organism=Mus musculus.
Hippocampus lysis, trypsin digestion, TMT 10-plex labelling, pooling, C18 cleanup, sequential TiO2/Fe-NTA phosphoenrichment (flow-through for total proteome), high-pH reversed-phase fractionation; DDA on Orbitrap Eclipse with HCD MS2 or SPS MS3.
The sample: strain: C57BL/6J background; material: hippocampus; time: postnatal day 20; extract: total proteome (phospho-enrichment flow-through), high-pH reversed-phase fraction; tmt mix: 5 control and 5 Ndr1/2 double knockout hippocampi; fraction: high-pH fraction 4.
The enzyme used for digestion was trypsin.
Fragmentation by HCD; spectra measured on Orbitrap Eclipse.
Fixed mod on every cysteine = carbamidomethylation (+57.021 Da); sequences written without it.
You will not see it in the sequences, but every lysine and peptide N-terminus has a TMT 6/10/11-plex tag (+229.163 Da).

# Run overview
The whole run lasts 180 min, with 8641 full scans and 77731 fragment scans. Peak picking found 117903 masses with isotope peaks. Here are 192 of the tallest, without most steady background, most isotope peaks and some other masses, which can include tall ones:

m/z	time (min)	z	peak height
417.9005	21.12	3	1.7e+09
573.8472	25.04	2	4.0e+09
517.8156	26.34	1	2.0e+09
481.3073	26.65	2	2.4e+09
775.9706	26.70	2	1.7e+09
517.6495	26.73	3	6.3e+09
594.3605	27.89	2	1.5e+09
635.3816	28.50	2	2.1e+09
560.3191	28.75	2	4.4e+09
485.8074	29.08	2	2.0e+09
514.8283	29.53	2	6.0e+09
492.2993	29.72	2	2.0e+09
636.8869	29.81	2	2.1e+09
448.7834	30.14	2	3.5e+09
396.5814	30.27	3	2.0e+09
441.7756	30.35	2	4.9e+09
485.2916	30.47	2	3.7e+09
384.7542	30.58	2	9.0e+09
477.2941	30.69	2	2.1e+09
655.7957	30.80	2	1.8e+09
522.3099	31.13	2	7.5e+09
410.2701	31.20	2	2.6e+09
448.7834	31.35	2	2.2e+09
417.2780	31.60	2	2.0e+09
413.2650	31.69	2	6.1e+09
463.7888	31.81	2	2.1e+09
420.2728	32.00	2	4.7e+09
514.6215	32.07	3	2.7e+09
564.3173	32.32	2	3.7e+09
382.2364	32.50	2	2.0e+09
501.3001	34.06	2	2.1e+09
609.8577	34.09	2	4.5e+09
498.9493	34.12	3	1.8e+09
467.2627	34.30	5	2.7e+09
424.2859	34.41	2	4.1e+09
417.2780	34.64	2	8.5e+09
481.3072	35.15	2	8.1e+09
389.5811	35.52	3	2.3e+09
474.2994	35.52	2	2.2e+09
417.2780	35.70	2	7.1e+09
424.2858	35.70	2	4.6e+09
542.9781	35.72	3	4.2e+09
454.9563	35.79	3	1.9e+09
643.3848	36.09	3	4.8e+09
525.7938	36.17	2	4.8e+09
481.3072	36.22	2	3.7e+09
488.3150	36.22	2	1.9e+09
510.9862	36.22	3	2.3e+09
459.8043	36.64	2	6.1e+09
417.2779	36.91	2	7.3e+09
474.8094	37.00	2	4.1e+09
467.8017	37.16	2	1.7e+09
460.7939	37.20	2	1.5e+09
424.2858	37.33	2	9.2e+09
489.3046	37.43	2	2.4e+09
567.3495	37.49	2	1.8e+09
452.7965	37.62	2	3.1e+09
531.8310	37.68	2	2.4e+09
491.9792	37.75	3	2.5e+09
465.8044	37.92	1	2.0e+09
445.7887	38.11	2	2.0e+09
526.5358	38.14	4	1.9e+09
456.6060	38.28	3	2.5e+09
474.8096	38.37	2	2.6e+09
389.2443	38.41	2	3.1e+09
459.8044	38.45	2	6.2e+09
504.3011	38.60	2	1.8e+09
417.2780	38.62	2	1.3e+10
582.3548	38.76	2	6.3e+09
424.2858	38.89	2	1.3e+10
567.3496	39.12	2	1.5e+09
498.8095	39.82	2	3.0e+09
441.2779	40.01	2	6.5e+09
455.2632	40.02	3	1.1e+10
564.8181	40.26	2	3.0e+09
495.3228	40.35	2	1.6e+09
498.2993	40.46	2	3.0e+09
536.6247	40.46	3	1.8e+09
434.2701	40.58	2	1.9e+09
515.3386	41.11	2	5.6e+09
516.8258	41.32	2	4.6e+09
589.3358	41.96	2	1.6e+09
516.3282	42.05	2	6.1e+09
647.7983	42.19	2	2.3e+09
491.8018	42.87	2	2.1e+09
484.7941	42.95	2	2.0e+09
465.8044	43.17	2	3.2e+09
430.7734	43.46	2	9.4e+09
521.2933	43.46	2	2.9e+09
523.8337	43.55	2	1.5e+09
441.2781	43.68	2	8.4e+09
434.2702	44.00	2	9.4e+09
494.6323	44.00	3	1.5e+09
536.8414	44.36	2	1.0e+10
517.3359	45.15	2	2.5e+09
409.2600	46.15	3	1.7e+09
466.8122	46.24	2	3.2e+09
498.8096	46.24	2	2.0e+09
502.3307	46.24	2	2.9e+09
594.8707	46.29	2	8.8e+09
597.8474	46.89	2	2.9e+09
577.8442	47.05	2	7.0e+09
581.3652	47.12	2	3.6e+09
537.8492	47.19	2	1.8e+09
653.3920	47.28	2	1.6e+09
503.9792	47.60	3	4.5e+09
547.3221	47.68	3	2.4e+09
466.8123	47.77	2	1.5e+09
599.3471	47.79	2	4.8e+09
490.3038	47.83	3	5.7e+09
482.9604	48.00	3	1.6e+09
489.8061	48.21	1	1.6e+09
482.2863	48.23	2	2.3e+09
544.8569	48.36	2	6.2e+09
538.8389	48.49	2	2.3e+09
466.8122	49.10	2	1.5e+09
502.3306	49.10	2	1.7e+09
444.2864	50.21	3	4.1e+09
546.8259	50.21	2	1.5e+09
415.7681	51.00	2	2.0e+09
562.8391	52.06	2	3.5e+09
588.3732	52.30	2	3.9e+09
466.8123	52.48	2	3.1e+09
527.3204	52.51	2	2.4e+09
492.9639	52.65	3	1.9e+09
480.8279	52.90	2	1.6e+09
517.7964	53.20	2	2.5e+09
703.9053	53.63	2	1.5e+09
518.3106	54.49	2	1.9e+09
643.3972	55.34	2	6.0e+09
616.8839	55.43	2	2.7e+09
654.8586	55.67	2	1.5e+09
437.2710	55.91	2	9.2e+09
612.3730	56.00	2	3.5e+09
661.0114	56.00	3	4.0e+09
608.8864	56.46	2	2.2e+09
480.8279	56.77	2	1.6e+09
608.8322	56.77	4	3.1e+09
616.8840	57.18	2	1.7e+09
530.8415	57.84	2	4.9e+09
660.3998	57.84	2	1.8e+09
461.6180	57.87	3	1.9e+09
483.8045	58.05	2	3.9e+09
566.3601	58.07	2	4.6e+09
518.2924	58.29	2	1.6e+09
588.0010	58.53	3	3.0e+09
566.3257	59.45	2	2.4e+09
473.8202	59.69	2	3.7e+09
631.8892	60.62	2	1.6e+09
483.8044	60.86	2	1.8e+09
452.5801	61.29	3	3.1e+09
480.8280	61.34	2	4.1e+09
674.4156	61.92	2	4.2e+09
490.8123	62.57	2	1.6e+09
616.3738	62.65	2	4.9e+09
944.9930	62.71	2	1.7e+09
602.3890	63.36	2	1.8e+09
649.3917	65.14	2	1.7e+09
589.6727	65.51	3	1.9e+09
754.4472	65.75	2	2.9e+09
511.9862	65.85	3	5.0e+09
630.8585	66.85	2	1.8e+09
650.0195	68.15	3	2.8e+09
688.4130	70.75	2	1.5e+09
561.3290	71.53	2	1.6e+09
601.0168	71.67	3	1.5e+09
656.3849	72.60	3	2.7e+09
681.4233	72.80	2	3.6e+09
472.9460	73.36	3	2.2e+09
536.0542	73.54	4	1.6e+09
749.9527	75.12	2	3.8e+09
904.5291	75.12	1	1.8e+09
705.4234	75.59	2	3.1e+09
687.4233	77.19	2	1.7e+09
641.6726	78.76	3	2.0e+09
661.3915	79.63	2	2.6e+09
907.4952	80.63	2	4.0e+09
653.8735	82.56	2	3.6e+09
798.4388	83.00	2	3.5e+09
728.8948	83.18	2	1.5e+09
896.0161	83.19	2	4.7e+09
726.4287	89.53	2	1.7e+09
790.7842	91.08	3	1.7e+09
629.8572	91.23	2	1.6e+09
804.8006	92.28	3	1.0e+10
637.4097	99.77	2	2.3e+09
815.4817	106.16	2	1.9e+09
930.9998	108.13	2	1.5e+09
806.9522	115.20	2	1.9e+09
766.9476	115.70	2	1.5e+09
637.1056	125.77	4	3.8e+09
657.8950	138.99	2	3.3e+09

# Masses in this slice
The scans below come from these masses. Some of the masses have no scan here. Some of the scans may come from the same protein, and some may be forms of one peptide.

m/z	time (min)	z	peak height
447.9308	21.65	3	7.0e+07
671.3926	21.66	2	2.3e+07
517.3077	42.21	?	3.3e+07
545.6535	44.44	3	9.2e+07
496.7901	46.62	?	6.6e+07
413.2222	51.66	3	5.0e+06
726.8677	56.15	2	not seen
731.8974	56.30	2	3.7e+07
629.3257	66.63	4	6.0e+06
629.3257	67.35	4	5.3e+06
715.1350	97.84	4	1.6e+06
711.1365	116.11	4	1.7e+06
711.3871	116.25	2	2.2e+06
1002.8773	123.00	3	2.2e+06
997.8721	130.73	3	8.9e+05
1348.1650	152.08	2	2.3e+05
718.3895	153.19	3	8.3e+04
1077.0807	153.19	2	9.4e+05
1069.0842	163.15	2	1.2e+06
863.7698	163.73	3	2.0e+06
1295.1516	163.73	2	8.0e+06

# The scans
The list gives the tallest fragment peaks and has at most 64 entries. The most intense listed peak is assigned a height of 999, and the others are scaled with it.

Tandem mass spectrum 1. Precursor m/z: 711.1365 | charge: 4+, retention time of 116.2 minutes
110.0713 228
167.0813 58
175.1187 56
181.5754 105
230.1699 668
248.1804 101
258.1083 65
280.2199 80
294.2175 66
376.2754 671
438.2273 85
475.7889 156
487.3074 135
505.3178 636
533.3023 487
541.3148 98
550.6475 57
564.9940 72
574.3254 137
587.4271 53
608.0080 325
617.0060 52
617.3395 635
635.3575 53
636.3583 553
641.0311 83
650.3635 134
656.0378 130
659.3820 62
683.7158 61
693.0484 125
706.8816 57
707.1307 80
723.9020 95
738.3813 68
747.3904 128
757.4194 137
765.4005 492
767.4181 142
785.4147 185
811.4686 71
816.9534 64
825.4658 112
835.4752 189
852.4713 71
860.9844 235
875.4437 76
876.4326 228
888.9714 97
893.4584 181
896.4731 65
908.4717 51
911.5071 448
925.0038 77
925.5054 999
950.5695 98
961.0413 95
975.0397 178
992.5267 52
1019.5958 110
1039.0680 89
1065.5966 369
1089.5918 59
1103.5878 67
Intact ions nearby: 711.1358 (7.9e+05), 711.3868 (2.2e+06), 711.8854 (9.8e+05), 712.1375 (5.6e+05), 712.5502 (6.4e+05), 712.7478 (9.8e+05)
Interpreted peaks:
376.2754	y1
505.3178	y2
636.3583	y3
765.4005	y4
893.4584	y5
992.5267	y6
888.9714	y13²⁺
587.4271	b1
294.2175	b1²⁺
950.5695	b4
475.7889	b4²⁺
1065.5966	b5
533.3023	b5²⁺
825.4658	b10²⁺
550.6475	b10³⁺
860.9844	b11²⁺
574.3254	b11³⁺
925.5054	b12²⁺
617.3395	b12³⁺
975.0397	b13²⁺
650.3635	b13³⁺
1039.0680	b14²⁺
693.0484	b14³⁺
1103.5878	b15²⁺
487.3074	y2-H2O
747.3904	y4-H2O
875.4437	y5-H2O
876.4326	y5-NH3
438.2273	y5-H2O²⁺
659.3820	b7-NH3²⁺
723.9020	b8-NH3²⁺
767.4181	b9-NH3²⁺
816.9534	b10-NH3²⁺
852.4713	b11-NH3²⁺
706.8816	parent-NH3⁴⁺
258.1083	QE internal
230.1699	tag ion
707.1307	parent-NH3⁴⁺ isotope
Matches: {"KFTDDLRESVAEVQEMEK": "firm"}
Protein: IQ motif and SEC7 domain-containing protein 1 (Iqsec1, Q8R0S2)

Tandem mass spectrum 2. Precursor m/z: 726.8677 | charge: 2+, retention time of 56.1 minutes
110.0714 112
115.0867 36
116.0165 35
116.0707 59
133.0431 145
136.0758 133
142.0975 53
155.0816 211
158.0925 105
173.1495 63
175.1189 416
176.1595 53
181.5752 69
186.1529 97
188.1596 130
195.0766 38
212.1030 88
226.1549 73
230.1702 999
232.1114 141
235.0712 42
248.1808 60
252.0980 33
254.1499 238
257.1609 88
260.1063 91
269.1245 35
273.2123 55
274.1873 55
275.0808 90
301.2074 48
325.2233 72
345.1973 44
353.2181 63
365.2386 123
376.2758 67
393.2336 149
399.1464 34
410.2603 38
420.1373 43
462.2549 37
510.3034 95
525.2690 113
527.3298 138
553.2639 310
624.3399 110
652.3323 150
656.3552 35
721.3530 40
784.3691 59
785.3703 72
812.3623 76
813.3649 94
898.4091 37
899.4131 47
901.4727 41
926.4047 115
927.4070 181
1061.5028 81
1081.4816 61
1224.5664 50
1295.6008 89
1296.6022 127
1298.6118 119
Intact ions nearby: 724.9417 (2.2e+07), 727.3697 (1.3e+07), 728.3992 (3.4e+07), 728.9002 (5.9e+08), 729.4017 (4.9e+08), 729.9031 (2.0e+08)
Interpreted peaks:
175.1189	y1
274.1873	y2
527.3298	y5
393.2336	b1
553.2639	b2
652.3323	b3
812.3623	b4
926.4047	b5
158.0925	y1-NH3
257.1609	y2-NH3
510.3034	y5-NH3
784.3691	y7-NH3
365.2386	a1
525.2690	a2
624.3399	a3
898.4091	a5
254.1499	PGV internal
269.1245	NPG internal
353.2181	PGVV internal
420.1373	CVC internal
133.0431	imm(C(cam))
136.0758	imm(Y)
230.1702	tag ion
Matches: {"YCVCNPGVVR": "firm"}
Protein: IQ motif and SEC7 domain-containing protein 1 (Iqsec1, Q8R0S2)

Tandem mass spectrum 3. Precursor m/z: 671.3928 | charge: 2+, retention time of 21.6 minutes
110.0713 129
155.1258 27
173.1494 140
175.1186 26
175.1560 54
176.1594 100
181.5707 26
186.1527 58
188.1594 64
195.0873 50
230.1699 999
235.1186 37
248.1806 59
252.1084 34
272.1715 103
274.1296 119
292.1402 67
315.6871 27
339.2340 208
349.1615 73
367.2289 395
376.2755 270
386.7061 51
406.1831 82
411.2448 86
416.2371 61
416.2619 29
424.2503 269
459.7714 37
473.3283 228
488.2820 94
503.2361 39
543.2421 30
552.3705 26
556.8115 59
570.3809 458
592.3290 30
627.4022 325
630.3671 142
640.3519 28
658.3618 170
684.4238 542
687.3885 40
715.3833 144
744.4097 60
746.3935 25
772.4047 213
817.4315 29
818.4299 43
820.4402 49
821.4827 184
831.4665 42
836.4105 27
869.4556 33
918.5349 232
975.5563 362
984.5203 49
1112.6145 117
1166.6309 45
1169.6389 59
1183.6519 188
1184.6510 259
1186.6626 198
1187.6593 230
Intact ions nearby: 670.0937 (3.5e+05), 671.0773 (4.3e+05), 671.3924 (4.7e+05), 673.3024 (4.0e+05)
Interpreted peaks:
376.2755	y1
473.3283	y2
570.3809	y3
627.4022	y4
684.4238	y5
821.4827	y6
411.2448	y6²⁺
918.5349	y7
459.7714	y7²⁺
975.5563	y8
488.2820	y8²⁺
367.2289	b1
424.2503	b2
658.3618	b4
715.3833	b5
772.4047	b6
386.7061	b6²⁺
869.4556	b7
552.3705	y3-H2O
640.3519	b4-H2O
339.2340	a1
630.3671	a4
687.3885	a5
744.4097	a6
195.0873	HG internal
235.1186	PH internal
252.1084	HGG internal
292.1402	GPH internal
349.1615	GPHG internal
110.0713	imm(H)
230.1699	tag ion
Matches: {"HGPHGGPPK": "firm"}
Protein: IQ motif and SEC7 domain-containing protein 1 (Iqsec1, Q8R0S2)

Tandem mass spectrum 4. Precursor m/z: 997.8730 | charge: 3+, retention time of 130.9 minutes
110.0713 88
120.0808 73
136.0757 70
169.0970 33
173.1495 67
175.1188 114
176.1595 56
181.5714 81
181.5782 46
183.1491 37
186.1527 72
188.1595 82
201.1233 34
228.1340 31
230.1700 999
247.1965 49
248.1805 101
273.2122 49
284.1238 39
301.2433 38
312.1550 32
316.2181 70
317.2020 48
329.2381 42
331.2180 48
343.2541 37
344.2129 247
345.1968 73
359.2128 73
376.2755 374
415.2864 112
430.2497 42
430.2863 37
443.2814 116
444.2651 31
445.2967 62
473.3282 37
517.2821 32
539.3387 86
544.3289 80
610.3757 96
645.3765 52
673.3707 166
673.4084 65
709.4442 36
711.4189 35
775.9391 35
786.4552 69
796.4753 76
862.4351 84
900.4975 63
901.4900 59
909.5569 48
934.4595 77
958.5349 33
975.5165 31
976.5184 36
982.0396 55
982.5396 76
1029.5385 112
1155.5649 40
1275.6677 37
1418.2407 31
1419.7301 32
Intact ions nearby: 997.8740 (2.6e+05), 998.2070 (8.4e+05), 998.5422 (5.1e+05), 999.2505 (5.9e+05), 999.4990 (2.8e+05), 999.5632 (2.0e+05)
Interpreted peaks:
376.2755	y1
539.3387	y2
610.3757	y3
709.4442	y4
796.4753	y5
909.5569	y6
711.4189	y10²⁺
775.9391	y11²⁺
982.0396	y15²⁺
344.2129	b1
443.2814	b2
544.3289	b3
673.3707	b4
786.4552	b5
900.4975	b6
1029.5385	b7
316.2181	a1
415.2864	a2
645.3765	a4
136.0757	imm(Y)
230.1700	tag ion
982.5396	y15²⁺ isotope
Matches: {"NVTELNEPLSN[+0.9840]EERNLLSVAYK": "good"}
Protein: 14-3-3 protein gamma (Ywhag, P61982)

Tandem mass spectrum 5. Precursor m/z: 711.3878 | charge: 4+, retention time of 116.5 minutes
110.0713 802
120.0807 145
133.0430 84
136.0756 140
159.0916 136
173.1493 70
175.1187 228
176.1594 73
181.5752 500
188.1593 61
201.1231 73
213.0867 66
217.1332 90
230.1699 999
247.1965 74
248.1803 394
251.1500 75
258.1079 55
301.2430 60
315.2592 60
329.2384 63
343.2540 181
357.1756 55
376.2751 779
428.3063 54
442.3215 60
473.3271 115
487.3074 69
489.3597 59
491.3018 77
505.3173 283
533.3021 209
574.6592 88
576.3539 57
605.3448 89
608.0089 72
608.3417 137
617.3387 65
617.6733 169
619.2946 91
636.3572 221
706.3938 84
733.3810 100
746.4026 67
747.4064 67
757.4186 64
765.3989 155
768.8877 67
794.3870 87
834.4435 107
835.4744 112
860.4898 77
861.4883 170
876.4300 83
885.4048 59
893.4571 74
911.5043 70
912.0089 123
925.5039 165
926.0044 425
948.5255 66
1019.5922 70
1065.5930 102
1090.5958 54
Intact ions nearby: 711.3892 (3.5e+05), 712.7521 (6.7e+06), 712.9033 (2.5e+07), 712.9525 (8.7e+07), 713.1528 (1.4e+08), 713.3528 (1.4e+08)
Interpreted peaks:
376.2751	y1
505.3173	y2
636.3572	y3
765.3989	y4
893.4571	y5
1065.5930	b5
533.3021	b5²⁺
925.5039	b12²⁺
617.3387	b12³⁺
487.3074	y2-H2O
876.4300	y5-NH3
357.1756	EVQ internal
120.0807	imm(F)
230.1699	tag ion
617.6733	b12³⁺ isotope
926.0044	b12²⁺ isotope
Matches: {"KFTDDLRESVAEVQEMEK isolated at M+1": "good"}
Protein: IQ motif and SEC7 domain-containing protein 1 (Iqsec1, Q8R0S2)

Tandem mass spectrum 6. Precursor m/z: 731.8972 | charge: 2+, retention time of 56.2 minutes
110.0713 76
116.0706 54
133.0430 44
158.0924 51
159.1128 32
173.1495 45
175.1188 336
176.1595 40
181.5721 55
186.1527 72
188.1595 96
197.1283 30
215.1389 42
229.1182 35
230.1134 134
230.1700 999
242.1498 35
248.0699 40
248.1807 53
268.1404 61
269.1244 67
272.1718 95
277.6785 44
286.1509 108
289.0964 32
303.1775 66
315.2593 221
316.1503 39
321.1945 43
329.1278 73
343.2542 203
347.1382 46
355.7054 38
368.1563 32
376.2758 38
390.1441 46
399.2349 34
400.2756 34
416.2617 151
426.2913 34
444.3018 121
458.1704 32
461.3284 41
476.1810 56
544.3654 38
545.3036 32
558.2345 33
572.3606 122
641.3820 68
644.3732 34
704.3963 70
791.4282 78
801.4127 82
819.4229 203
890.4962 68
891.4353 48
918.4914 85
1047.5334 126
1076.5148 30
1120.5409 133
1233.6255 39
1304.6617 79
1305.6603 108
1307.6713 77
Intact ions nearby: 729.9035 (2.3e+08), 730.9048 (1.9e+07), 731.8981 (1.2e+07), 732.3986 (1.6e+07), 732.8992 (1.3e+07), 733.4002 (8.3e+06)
Interpreted peaks:
175.1188	y1
303.1775	y2
416.2617	y3
545.3036	y4
644.3732	y5
891.4353	y7
1120.5409	y9
343.2542	b1
444.3018	b2
572.3606	b3
819.4229	b5
918.4914	b6
1047.5334	b7
158.0924	y1-NH3
286.1509	y2-NH3
399.2349	y3-NH3
426.2913	b2-H2O
801.4127	b5-H2O
315.2593	a1
544.3654	a3
791.4282	a5
890.4962	a6
316.1503	SVE internal
329.1278	CSV-H2O internal
347.1382	CSV internal
390.1441	TQC internal
476.1810	CSVE internal
133.0430	imm(C(cam))
230.1700	tag ion
Matches: {"ITQCSVEIQR": "firm"}
Protein: Syntaxin-7 (Stx7, O70439)

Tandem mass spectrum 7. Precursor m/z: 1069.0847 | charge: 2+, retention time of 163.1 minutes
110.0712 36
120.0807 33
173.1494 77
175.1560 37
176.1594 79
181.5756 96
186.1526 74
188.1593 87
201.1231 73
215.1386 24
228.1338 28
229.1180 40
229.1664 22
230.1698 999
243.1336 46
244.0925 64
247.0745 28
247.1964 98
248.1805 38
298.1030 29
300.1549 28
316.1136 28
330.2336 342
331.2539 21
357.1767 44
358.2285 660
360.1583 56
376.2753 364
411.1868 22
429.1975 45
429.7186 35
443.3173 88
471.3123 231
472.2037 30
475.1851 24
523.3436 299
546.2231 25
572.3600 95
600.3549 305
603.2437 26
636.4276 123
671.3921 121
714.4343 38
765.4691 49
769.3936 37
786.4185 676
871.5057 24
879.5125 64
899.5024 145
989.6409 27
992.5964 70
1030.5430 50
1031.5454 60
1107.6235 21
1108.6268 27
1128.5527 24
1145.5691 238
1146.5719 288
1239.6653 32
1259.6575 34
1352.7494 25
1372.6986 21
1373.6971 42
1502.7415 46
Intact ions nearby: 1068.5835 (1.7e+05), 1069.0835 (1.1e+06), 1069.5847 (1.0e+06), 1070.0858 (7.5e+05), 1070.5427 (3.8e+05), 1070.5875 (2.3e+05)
Interpreted peaks:
376.2753	y1
523.3436	y2
636.4276	y3
765.4691	y4
879.5125	y5
992.5964	y6
1107.6235	y7
358.2285	b1
471.3123	b2
600.3549	b3
671.3921	b4
786.4185	b5
899.5024	b6
1030.5430	b7
1145.5691	b8
1372.6986	b10
769.3936	b5-NH3
1128.5527	b8-NH3
330.2336	a1
443.3173	a2
572.3600	a3
871.5057	a6
201.1231	DI-CO internal
215.1386	LE-CO internal
228.1338	IN internal
229.1180	DI internal
243.1336	LE internal
244.0925	NE internal
247.0745	MD internal
298.1030	EAD-H2O internal
300.1549	ADI internal
316.1136	EAD internal
357.1767	INE internal
360.1583	DIM internal
429.1975	LEAD internal
472.2037	DINE internal
475.1851	DIMD internal
120.0807	imm(F)
230.1698	tag ion
1031.5454	b7 isotope
1108.6268	y7 isotope
1146.5719	b8 isotope
Matches: {"QLEADIMDINEIFK": "firm"}
Protein: Syntaxin-7 (Stx7, O70439)

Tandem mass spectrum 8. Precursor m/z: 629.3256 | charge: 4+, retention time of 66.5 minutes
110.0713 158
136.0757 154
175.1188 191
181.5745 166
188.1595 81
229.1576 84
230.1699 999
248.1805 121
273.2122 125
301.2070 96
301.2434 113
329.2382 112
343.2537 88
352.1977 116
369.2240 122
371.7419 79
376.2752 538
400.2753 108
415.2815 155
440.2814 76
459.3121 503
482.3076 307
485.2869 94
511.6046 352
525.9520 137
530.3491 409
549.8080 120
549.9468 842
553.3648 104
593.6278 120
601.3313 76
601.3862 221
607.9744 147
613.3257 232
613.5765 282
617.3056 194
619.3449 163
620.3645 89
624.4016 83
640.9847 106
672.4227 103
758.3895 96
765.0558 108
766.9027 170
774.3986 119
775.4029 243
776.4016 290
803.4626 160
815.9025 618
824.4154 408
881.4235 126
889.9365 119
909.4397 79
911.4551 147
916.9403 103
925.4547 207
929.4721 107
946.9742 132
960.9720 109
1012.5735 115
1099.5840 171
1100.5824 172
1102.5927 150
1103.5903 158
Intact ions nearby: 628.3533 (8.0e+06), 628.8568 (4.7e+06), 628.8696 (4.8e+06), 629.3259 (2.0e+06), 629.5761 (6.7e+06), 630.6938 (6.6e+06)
Interpreted peaks:
376.2752	y1
301.2070	b1
229.1576	b2²⁺
485.2869	b7²⁺
549.8080	b8²⁺
766.9027	b11²⁺
511.6046	b11³⁺
824.4154	b12²⁺
549.9468	b12³⁺
889.9365	b13²⁺
593.6278	b13³⁺
925.4547	b14²⁺
617.3056	b14³⁺
960.9720	b15²⁺
640.9847	b15³⁺
459.3121	y2-CH4SO
530.3491	y3-CH4SO
601.3862	y4-CH4SO
672.4227	y5-CH4SO
803.4626	y6-CH4SO
440.2814	b2-NH3
553.3648	b3-NH3
624.4016	b4-NH3
619.3449	b9-NH3²⁺
758.3895	b11-NH3²⁺
815.9025	b12-NH3²⁺
881.4235	b13-NH3²⁺
916.9403	b14-NH3²⁺
273.2122	a1
613.3257	parent-CH4SO⁴⁺
136.0757	imm(Y)
230.1699	tag ion
613.5765	parent-CH4SO⁴⁺ isotope
Matches: {"ARLAEQAERYDDMAAAM[+15.9949]K": "fair", "ARLAEQAERYDDMASAMK": "speculative"}
Different peptides fit this precursor.
Protein: 14-3-3 protein gamma (Ywhag, P61982), if the peptide is right

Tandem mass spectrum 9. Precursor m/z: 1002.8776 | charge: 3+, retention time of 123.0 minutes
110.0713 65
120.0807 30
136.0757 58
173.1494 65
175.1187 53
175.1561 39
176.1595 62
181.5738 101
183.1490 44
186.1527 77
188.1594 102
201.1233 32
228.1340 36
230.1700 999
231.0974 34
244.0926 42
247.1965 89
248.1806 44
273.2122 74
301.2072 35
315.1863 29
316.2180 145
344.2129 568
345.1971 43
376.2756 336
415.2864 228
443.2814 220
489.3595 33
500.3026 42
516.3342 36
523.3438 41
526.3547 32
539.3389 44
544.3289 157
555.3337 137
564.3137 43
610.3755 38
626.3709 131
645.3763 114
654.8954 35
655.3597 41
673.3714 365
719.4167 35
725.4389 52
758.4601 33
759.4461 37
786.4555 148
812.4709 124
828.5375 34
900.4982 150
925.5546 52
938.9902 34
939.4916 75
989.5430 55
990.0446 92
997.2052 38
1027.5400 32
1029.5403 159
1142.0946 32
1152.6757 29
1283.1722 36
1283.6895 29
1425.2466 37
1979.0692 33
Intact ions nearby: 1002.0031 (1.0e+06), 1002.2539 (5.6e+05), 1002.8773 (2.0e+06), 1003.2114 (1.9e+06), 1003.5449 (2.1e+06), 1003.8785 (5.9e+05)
Interpreted peaks: no assignments
Matches: unidentified

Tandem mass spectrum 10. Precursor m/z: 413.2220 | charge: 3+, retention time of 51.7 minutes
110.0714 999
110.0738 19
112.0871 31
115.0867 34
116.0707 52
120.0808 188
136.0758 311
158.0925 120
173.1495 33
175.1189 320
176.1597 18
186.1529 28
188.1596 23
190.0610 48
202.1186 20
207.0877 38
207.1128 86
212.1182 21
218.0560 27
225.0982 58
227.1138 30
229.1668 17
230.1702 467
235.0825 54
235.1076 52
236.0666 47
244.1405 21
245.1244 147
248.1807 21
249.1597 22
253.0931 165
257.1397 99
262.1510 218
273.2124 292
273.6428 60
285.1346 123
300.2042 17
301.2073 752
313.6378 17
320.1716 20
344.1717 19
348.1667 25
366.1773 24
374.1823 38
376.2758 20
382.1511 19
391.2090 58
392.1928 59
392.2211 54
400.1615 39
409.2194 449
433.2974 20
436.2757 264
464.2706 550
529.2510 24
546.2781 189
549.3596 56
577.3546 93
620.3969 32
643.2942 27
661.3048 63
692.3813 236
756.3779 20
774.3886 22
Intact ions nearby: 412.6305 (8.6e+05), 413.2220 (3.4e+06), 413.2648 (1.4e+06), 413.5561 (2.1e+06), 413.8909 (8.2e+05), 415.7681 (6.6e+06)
Interpreted peaks:
175.1189	y1
262.1510	y2
409.2194	y3
546.2781	y4
273.6428	y4²⁺
661.3048	y5
774.3886	y6
301.2073	b1
464.2706	b2
577.3546	b3
692.3813	b4
158.0925	y1-NH3
244.1405	y2-H2O
245.1244	y2-NH3
391.2090	y3-H2O
392.1928	y3-NH3
529.2510	y4-NH3
643.2942	y5-H2O
756.3779	y6-H2O
273.2124	a1
436.2757	a2
549.3596	a3
207.1128	FS-CO internal
225.0982	DH-CO internal
235.1076	FS internal
253.0931	DH internal
257.1397	HF-CO internal
285.1346	HF internal
366.1773	LDH internal
400.1615	DHF internal
110.0714	imm(H)
112.0871	imm(R-NH3)
120.0808	imm(F)
136.0758	imm(Y)
230.1702	tag ion
Matches: {"AYLDHFSR": "firm"}
Protein: Inactive hydroxysteroid dehydrogenase-like protein 1 (Hsdl1, Q8BTX9)

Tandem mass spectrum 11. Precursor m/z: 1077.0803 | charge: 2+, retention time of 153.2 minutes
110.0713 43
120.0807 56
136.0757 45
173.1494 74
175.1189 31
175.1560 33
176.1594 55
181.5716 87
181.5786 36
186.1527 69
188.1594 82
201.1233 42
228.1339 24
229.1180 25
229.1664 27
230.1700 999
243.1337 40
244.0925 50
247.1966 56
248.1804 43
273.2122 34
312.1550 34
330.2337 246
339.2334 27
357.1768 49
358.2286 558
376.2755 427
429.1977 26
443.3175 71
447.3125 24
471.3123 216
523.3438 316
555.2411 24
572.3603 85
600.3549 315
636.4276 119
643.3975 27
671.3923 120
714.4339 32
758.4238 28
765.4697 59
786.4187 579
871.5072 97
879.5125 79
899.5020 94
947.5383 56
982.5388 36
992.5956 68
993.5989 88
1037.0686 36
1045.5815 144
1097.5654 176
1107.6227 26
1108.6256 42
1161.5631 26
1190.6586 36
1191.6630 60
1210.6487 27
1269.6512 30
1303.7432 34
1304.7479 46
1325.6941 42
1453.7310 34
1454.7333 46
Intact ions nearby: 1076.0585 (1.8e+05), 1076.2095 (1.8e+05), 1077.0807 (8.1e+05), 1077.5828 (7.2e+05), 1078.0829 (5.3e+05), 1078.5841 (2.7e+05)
Against scan 7, the neutral mass is about 15.99 Da heavier. The peaks in common include scan 7's b6, y1, y2, y3, y4, y5, y6 and y7. Moved by the same mass: scan 7's b8 to 1161.5631.
Interpreted peaks:
376.2755	y1
523.3438	y2
636.4276	y3
765.4697	y4
879.5125	y5
992.5956	y6
1107.6227	y7
358.2286	b1
471.3123	b2
600.3549	b3
671.3923	b4
786.4187	b5
899.5020	b6
1161.5631	b8
1190.6586	y8-CH4SO
1303.7432	y9-CH4SO
982.5388	b7-CH4SO
1097.5654	b8-CH4SO
1210.6487	b9-CH4SO
1453.7310	b11-CH4SO
330.2337	a1
443.3175	a2
572.3603	a3
643.3975	a4
758.4238	a5
871.5072	a6
201.1233	DI-CO internal
228.1339	IN internal
229.1180	DI internal
243.1337	LE internal
244.0925	NE internal
357.1768	INE internal
429.1977	LEAD internal
120.0807	imm(F)
230.1700	tag ion
1304.7479	y9-CH4SO isotope
1454.7333	b11-CH4SO isotope
Matches: {"QLEADIM[+15.9949]DINEIFK": "firm"}
Protein: Syntaxin-7 (Stx7, O70439)

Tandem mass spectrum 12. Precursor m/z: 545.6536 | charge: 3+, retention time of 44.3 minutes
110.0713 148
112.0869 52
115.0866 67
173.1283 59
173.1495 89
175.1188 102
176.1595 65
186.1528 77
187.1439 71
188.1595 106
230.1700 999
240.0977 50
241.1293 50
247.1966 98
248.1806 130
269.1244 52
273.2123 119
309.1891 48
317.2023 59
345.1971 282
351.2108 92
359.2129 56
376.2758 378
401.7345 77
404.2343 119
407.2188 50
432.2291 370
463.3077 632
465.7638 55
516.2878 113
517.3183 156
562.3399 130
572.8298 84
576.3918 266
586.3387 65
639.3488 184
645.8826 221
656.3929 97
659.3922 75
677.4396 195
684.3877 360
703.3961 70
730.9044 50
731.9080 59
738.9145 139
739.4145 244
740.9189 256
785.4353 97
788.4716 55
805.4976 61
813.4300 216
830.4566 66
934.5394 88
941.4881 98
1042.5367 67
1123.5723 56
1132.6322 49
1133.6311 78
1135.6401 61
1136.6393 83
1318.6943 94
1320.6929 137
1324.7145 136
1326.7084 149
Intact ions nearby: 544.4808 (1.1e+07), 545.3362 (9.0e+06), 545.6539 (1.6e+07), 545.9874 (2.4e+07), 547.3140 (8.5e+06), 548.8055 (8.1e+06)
Interpreted peaks:
376.2758	y1
463.3077	y2
576.3918	y3
677.4396	y4
805.4976	y5
934.5394	y6
645.8826	y9²⁺
345.1971	b1
432.2291	b2
351.2108	b4²⁺
830.4566	b5
788.4716	y5-NH3
684.3877	b4-NH3
813.4300	b5-NH3
407.2188	b5-NH3²⁺
941.4881	b6-NH3
1042.5367	b7-NH3
317.2023	a1
404.2343	a2
517.3183	a3
112.0869	imm(R-NH3)
230.1700	tag ion
Matches: {"DSLREQTLSK": "firm"}
Protein: IQ motif and SEC7 domain-containing protein 1 (Iqsec1, Q8R0S2)

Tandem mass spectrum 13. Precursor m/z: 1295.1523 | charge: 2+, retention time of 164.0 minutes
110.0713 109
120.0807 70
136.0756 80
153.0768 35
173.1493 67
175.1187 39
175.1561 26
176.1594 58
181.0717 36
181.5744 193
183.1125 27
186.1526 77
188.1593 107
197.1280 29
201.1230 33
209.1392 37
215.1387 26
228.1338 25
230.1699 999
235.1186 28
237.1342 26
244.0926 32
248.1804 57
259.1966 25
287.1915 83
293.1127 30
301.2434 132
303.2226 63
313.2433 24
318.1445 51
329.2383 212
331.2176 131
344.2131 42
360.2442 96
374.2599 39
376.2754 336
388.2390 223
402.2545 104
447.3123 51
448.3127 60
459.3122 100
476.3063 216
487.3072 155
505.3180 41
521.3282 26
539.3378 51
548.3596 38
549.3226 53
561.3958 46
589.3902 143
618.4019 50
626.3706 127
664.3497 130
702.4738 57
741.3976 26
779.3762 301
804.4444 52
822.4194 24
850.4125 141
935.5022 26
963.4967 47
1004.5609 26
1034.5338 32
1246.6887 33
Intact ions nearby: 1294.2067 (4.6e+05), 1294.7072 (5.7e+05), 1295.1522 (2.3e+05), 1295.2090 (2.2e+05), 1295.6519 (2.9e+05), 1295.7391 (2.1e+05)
Interpreted peaks:
376.2754	y1
539.3378	y2
626.3706	y3
741.3976	y4
331.2176	b1
402.2545	b2
549.3226	b3
664.3497	b4
779.3762	b5
850.4125	b6
963.4967	b7
1034.5338	b8
303.2226	a1
374.2599	a2
521.3282	a3
822.4194	a6
935.5022	a7
120.0807	imm(F)
136.0756	imm(Y)
230.1699	tag ion
Matches: {"TAFDDAIAELDTLNEDSYK": "firm"}
Protein: 14-3-3 protein gamma (Ywhag, P61982)

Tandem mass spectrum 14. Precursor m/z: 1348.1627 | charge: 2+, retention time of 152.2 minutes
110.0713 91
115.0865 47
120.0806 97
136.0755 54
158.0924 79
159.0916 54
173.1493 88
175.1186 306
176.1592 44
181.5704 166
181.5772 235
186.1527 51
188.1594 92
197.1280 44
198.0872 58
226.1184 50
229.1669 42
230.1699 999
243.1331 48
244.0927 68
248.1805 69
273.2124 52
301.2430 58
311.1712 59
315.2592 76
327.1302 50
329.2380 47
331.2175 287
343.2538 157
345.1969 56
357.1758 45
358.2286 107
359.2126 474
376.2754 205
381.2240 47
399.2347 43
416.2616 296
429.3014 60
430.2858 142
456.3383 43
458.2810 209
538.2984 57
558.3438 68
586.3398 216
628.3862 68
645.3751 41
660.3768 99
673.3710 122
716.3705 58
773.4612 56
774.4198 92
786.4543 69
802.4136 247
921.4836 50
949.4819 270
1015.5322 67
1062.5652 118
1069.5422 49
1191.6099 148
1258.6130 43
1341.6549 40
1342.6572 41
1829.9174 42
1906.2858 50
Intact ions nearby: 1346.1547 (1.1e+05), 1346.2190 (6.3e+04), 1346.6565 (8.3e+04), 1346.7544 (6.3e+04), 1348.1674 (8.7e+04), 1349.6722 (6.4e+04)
Interpreted peaks:
175.1186	y1
416.2616	y3
716.3705	y6
1015.5322	y8
1258.6130	y10
359.2126	b1
458.2810	b2
586.3398	b3
673.3710	b4
802.4136	b5
949.4819	b6
1062.5652	b7
1191.6099	b8
158.0924	y1-NH3
399.2347	y3-NH3
1341.6549	y11-CH4SO
1829.9174	y15-CH4SO
331.2175	a1
430.2858	a2
558.3438	a3
645.3751	a4
774.4198	a5
921.4836	a6
243.1331	IE internal
244.0927	NE internal
357.1758	NEI internal
120.0806	imm(F)
159.0916	imm(W)
230.1699	tag ion
1342.6572	y11-CH4SO isotope
Matches: {"EVQSEFIEVM[+15.9949]NEIWANDQIR": "firm"}
Protein: Trifunctional enzyme subunit alpha, mitochondrial (Hadha, Q8BMS1)

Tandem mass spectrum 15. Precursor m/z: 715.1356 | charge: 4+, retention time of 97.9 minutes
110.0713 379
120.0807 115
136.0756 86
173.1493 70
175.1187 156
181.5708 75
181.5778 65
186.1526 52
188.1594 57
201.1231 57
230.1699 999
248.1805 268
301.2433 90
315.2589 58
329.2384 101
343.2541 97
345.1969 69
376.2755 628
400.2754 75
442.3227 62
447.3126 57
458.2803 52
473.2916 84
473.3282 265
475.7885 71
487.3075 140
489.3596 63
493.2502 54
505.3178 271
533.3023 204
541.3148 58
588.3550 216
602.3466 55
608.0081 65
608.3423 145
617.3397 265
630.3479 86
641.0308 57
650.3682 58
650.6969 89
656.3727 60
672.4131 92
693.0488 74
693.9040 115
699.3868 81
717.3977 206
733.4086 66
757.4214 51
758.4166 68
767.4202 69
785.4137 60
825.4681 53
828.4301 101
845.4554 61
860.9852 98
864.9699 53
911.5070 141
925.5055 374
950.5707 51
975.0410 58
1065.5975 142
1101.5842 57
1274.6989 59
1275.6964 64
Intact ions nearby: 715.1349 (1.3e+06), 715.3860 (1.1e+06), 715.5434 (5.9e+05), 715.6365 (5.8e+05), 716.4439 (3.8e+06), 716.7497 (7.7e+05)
Compared with scan 1, the neutral mass is about 16.00 Da heavier. Shared peaks include scan 1's b11²⁺, b12²⁺, b12³⁺, b13²⁺, b13³⁺, b14³⁺, y1 and y2.
Interpreted peaks:
376.2755	y1
505.3178	y2
950.5707	b4
475.7885	b4²⁺
1065.5975	b5
533.3023	b5²⁺
825.4681	b10²⁺
860.9852	b11²⁺
925.5055	b12²⁺
617.3397	b12³⁺
975.0410	b13²⁺
650.3682	b13³⁺
693.0488	b14³⁺
487.3075	y2-H2O
588.3550	y3-CH4SO
717.3977	y4-CH4SO
845.4554	y5-CH4SO
767.4202	b9-NH3²⁺
120.0807	imm(F)
230.1699	tag ion
650.6969	b13³⁺ isotope
Matches: {"KFTDDLRESVAEVQEM[+15.9949]EK": "firm"}
Protein: IQ motif and SEC7 domain-containing protein 1 (Iqsec1, Q8R0S2)

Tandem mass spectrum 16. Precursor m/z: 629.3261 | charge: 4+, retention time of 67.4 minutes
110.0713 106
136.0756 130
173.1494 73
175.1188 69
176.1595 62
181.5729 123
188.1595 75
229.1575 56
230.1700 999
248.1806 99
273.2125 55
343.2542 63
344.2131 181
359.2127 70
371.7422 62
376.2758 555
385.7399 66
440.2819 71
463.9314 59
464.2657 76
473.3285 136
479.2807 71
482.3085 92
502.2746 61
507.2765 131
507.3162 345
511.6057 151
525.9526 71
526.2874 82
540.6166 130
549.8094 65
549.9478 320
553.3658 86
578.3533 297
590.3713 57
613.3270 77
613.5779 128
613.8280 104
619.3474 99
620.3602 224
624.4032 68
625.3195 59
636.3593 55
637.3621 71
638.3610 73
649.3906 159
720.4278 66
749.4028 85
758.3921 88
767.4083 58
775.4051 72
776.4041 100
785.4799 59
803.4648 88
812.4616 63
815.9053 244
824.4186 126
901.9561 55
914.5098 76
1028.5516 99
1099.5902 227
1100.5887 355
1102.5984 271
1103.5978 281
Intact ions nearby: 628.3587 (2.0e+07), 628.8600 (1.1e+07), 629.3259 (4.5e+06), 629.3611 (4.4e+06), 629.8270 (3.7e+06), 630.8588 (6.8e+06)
Interpreted peaks:
376.2758	y1
507.3162	y2
578.3533	y3
649.3906	y4
720.4278	y5
229.1575	b2²⁺
385.7399	b5²⁺
549.8094	b8²⁺
511.6057	b11³⁺
824.4186	b12²⁺
549.9478	b12³⁺
803.4648	y6-CH4SO
440.2819	b2-NH3
553.3658	b3-NH3
624.4032	b4-NH3
619.3474	b9-NH3²⁺
758.3921	b11-NH3²⁺
815.9053	b12-NH3²⁺
273.2125	a1
613.3270	parent-CH4SO⁴⁺
136.0756	imm(Y)
230.1700	tag ion
613.5779	parent-CH4SO⁴⁺ isotope
613.8280	parent-CH4SO⁴⁺ 2nd isotope
Matches: {"ARLAEQAERYDDM[+15.9949]AAAMK": "good"}
Protein: 14-3-3 protein gamma (Ywhag, P61982)

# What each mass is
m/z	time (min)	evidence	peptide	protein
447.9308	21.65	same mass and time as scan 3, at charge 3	HGPHGGPPK	Iqsec1
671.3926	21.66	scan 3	HGPHGGPPK	Iqsec1
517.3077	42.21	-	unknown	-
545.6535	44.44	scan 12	DSLREQTLSK	Iqsec1
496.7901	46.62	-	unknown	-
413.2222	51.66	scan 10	AYLDHFSR	Hsdl1
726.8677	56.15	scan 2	YCVCNPGVVR	Iqsec1
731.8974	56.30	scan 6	ITQCSVEIQR	Stx7
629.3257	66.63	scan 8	ARLAEQAERYDDMAAAM[+15.9949]K (uncertain)	Ywhag, if the peptide is right
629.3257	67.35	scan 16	ARLAEQAERYDDM[+15.9949]AAAMK	Ywhag
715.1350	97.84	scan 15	KFTDDLRESVAEVQEM[+15.9949]EK	Iqsec1
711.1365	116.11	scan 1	KFTDDLRESVAEVQEMEK	Iqsec1
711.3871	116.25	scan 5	KFTDDLRESVAEVQEMEK isolated at M+1	Iqsec1
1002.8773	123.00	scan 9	unknown	-
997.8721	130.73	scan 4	NVTELNEPLSN[+0.9840]EERNLLSVAYK	Ywhag
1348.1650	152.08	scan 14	EVQSEFIEVM[+15.9949]NEIWANDQIR	Hadha
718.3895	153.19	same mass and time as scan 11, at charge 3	QLEADIM[+15.9949]DINEIFK	Stx7
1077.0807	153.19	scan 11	QLEADIM[+15.9949]DINEIFK	Stx7
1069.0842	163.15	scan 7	QLEADIMDINEIFK	Stx7
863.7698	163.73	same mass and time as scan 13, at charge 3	TAFDDAIAELDTLNEDSYK	Ywhag
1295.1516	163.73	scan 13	TAFDDAIAELDTLNEDSYK	Ywhag

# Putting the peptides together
- Scans 1, 2, 3, 5, 12 and 15: 4 peptides of IQ motif and SEC7 domain-containing protein 1 (Iqsec1, Q8R0S2). These scans cover residues 418-426, 491-500, 633-642 and 850-867 of its 961 residues.
- Scans 4, 13 and 16: 3 peptides of 14-3-3 protein gamma (Ywhag, P61982). These scans cover residues 11-50 and 199-217 of its 247 residues. Scan 8 may belong here too.
- Scans 6, 7 and 11: 2 peptides of Syntaxin-7 (Stx7, O70439). These scans cover residues 25-34 and 177-190 of its 261 residues.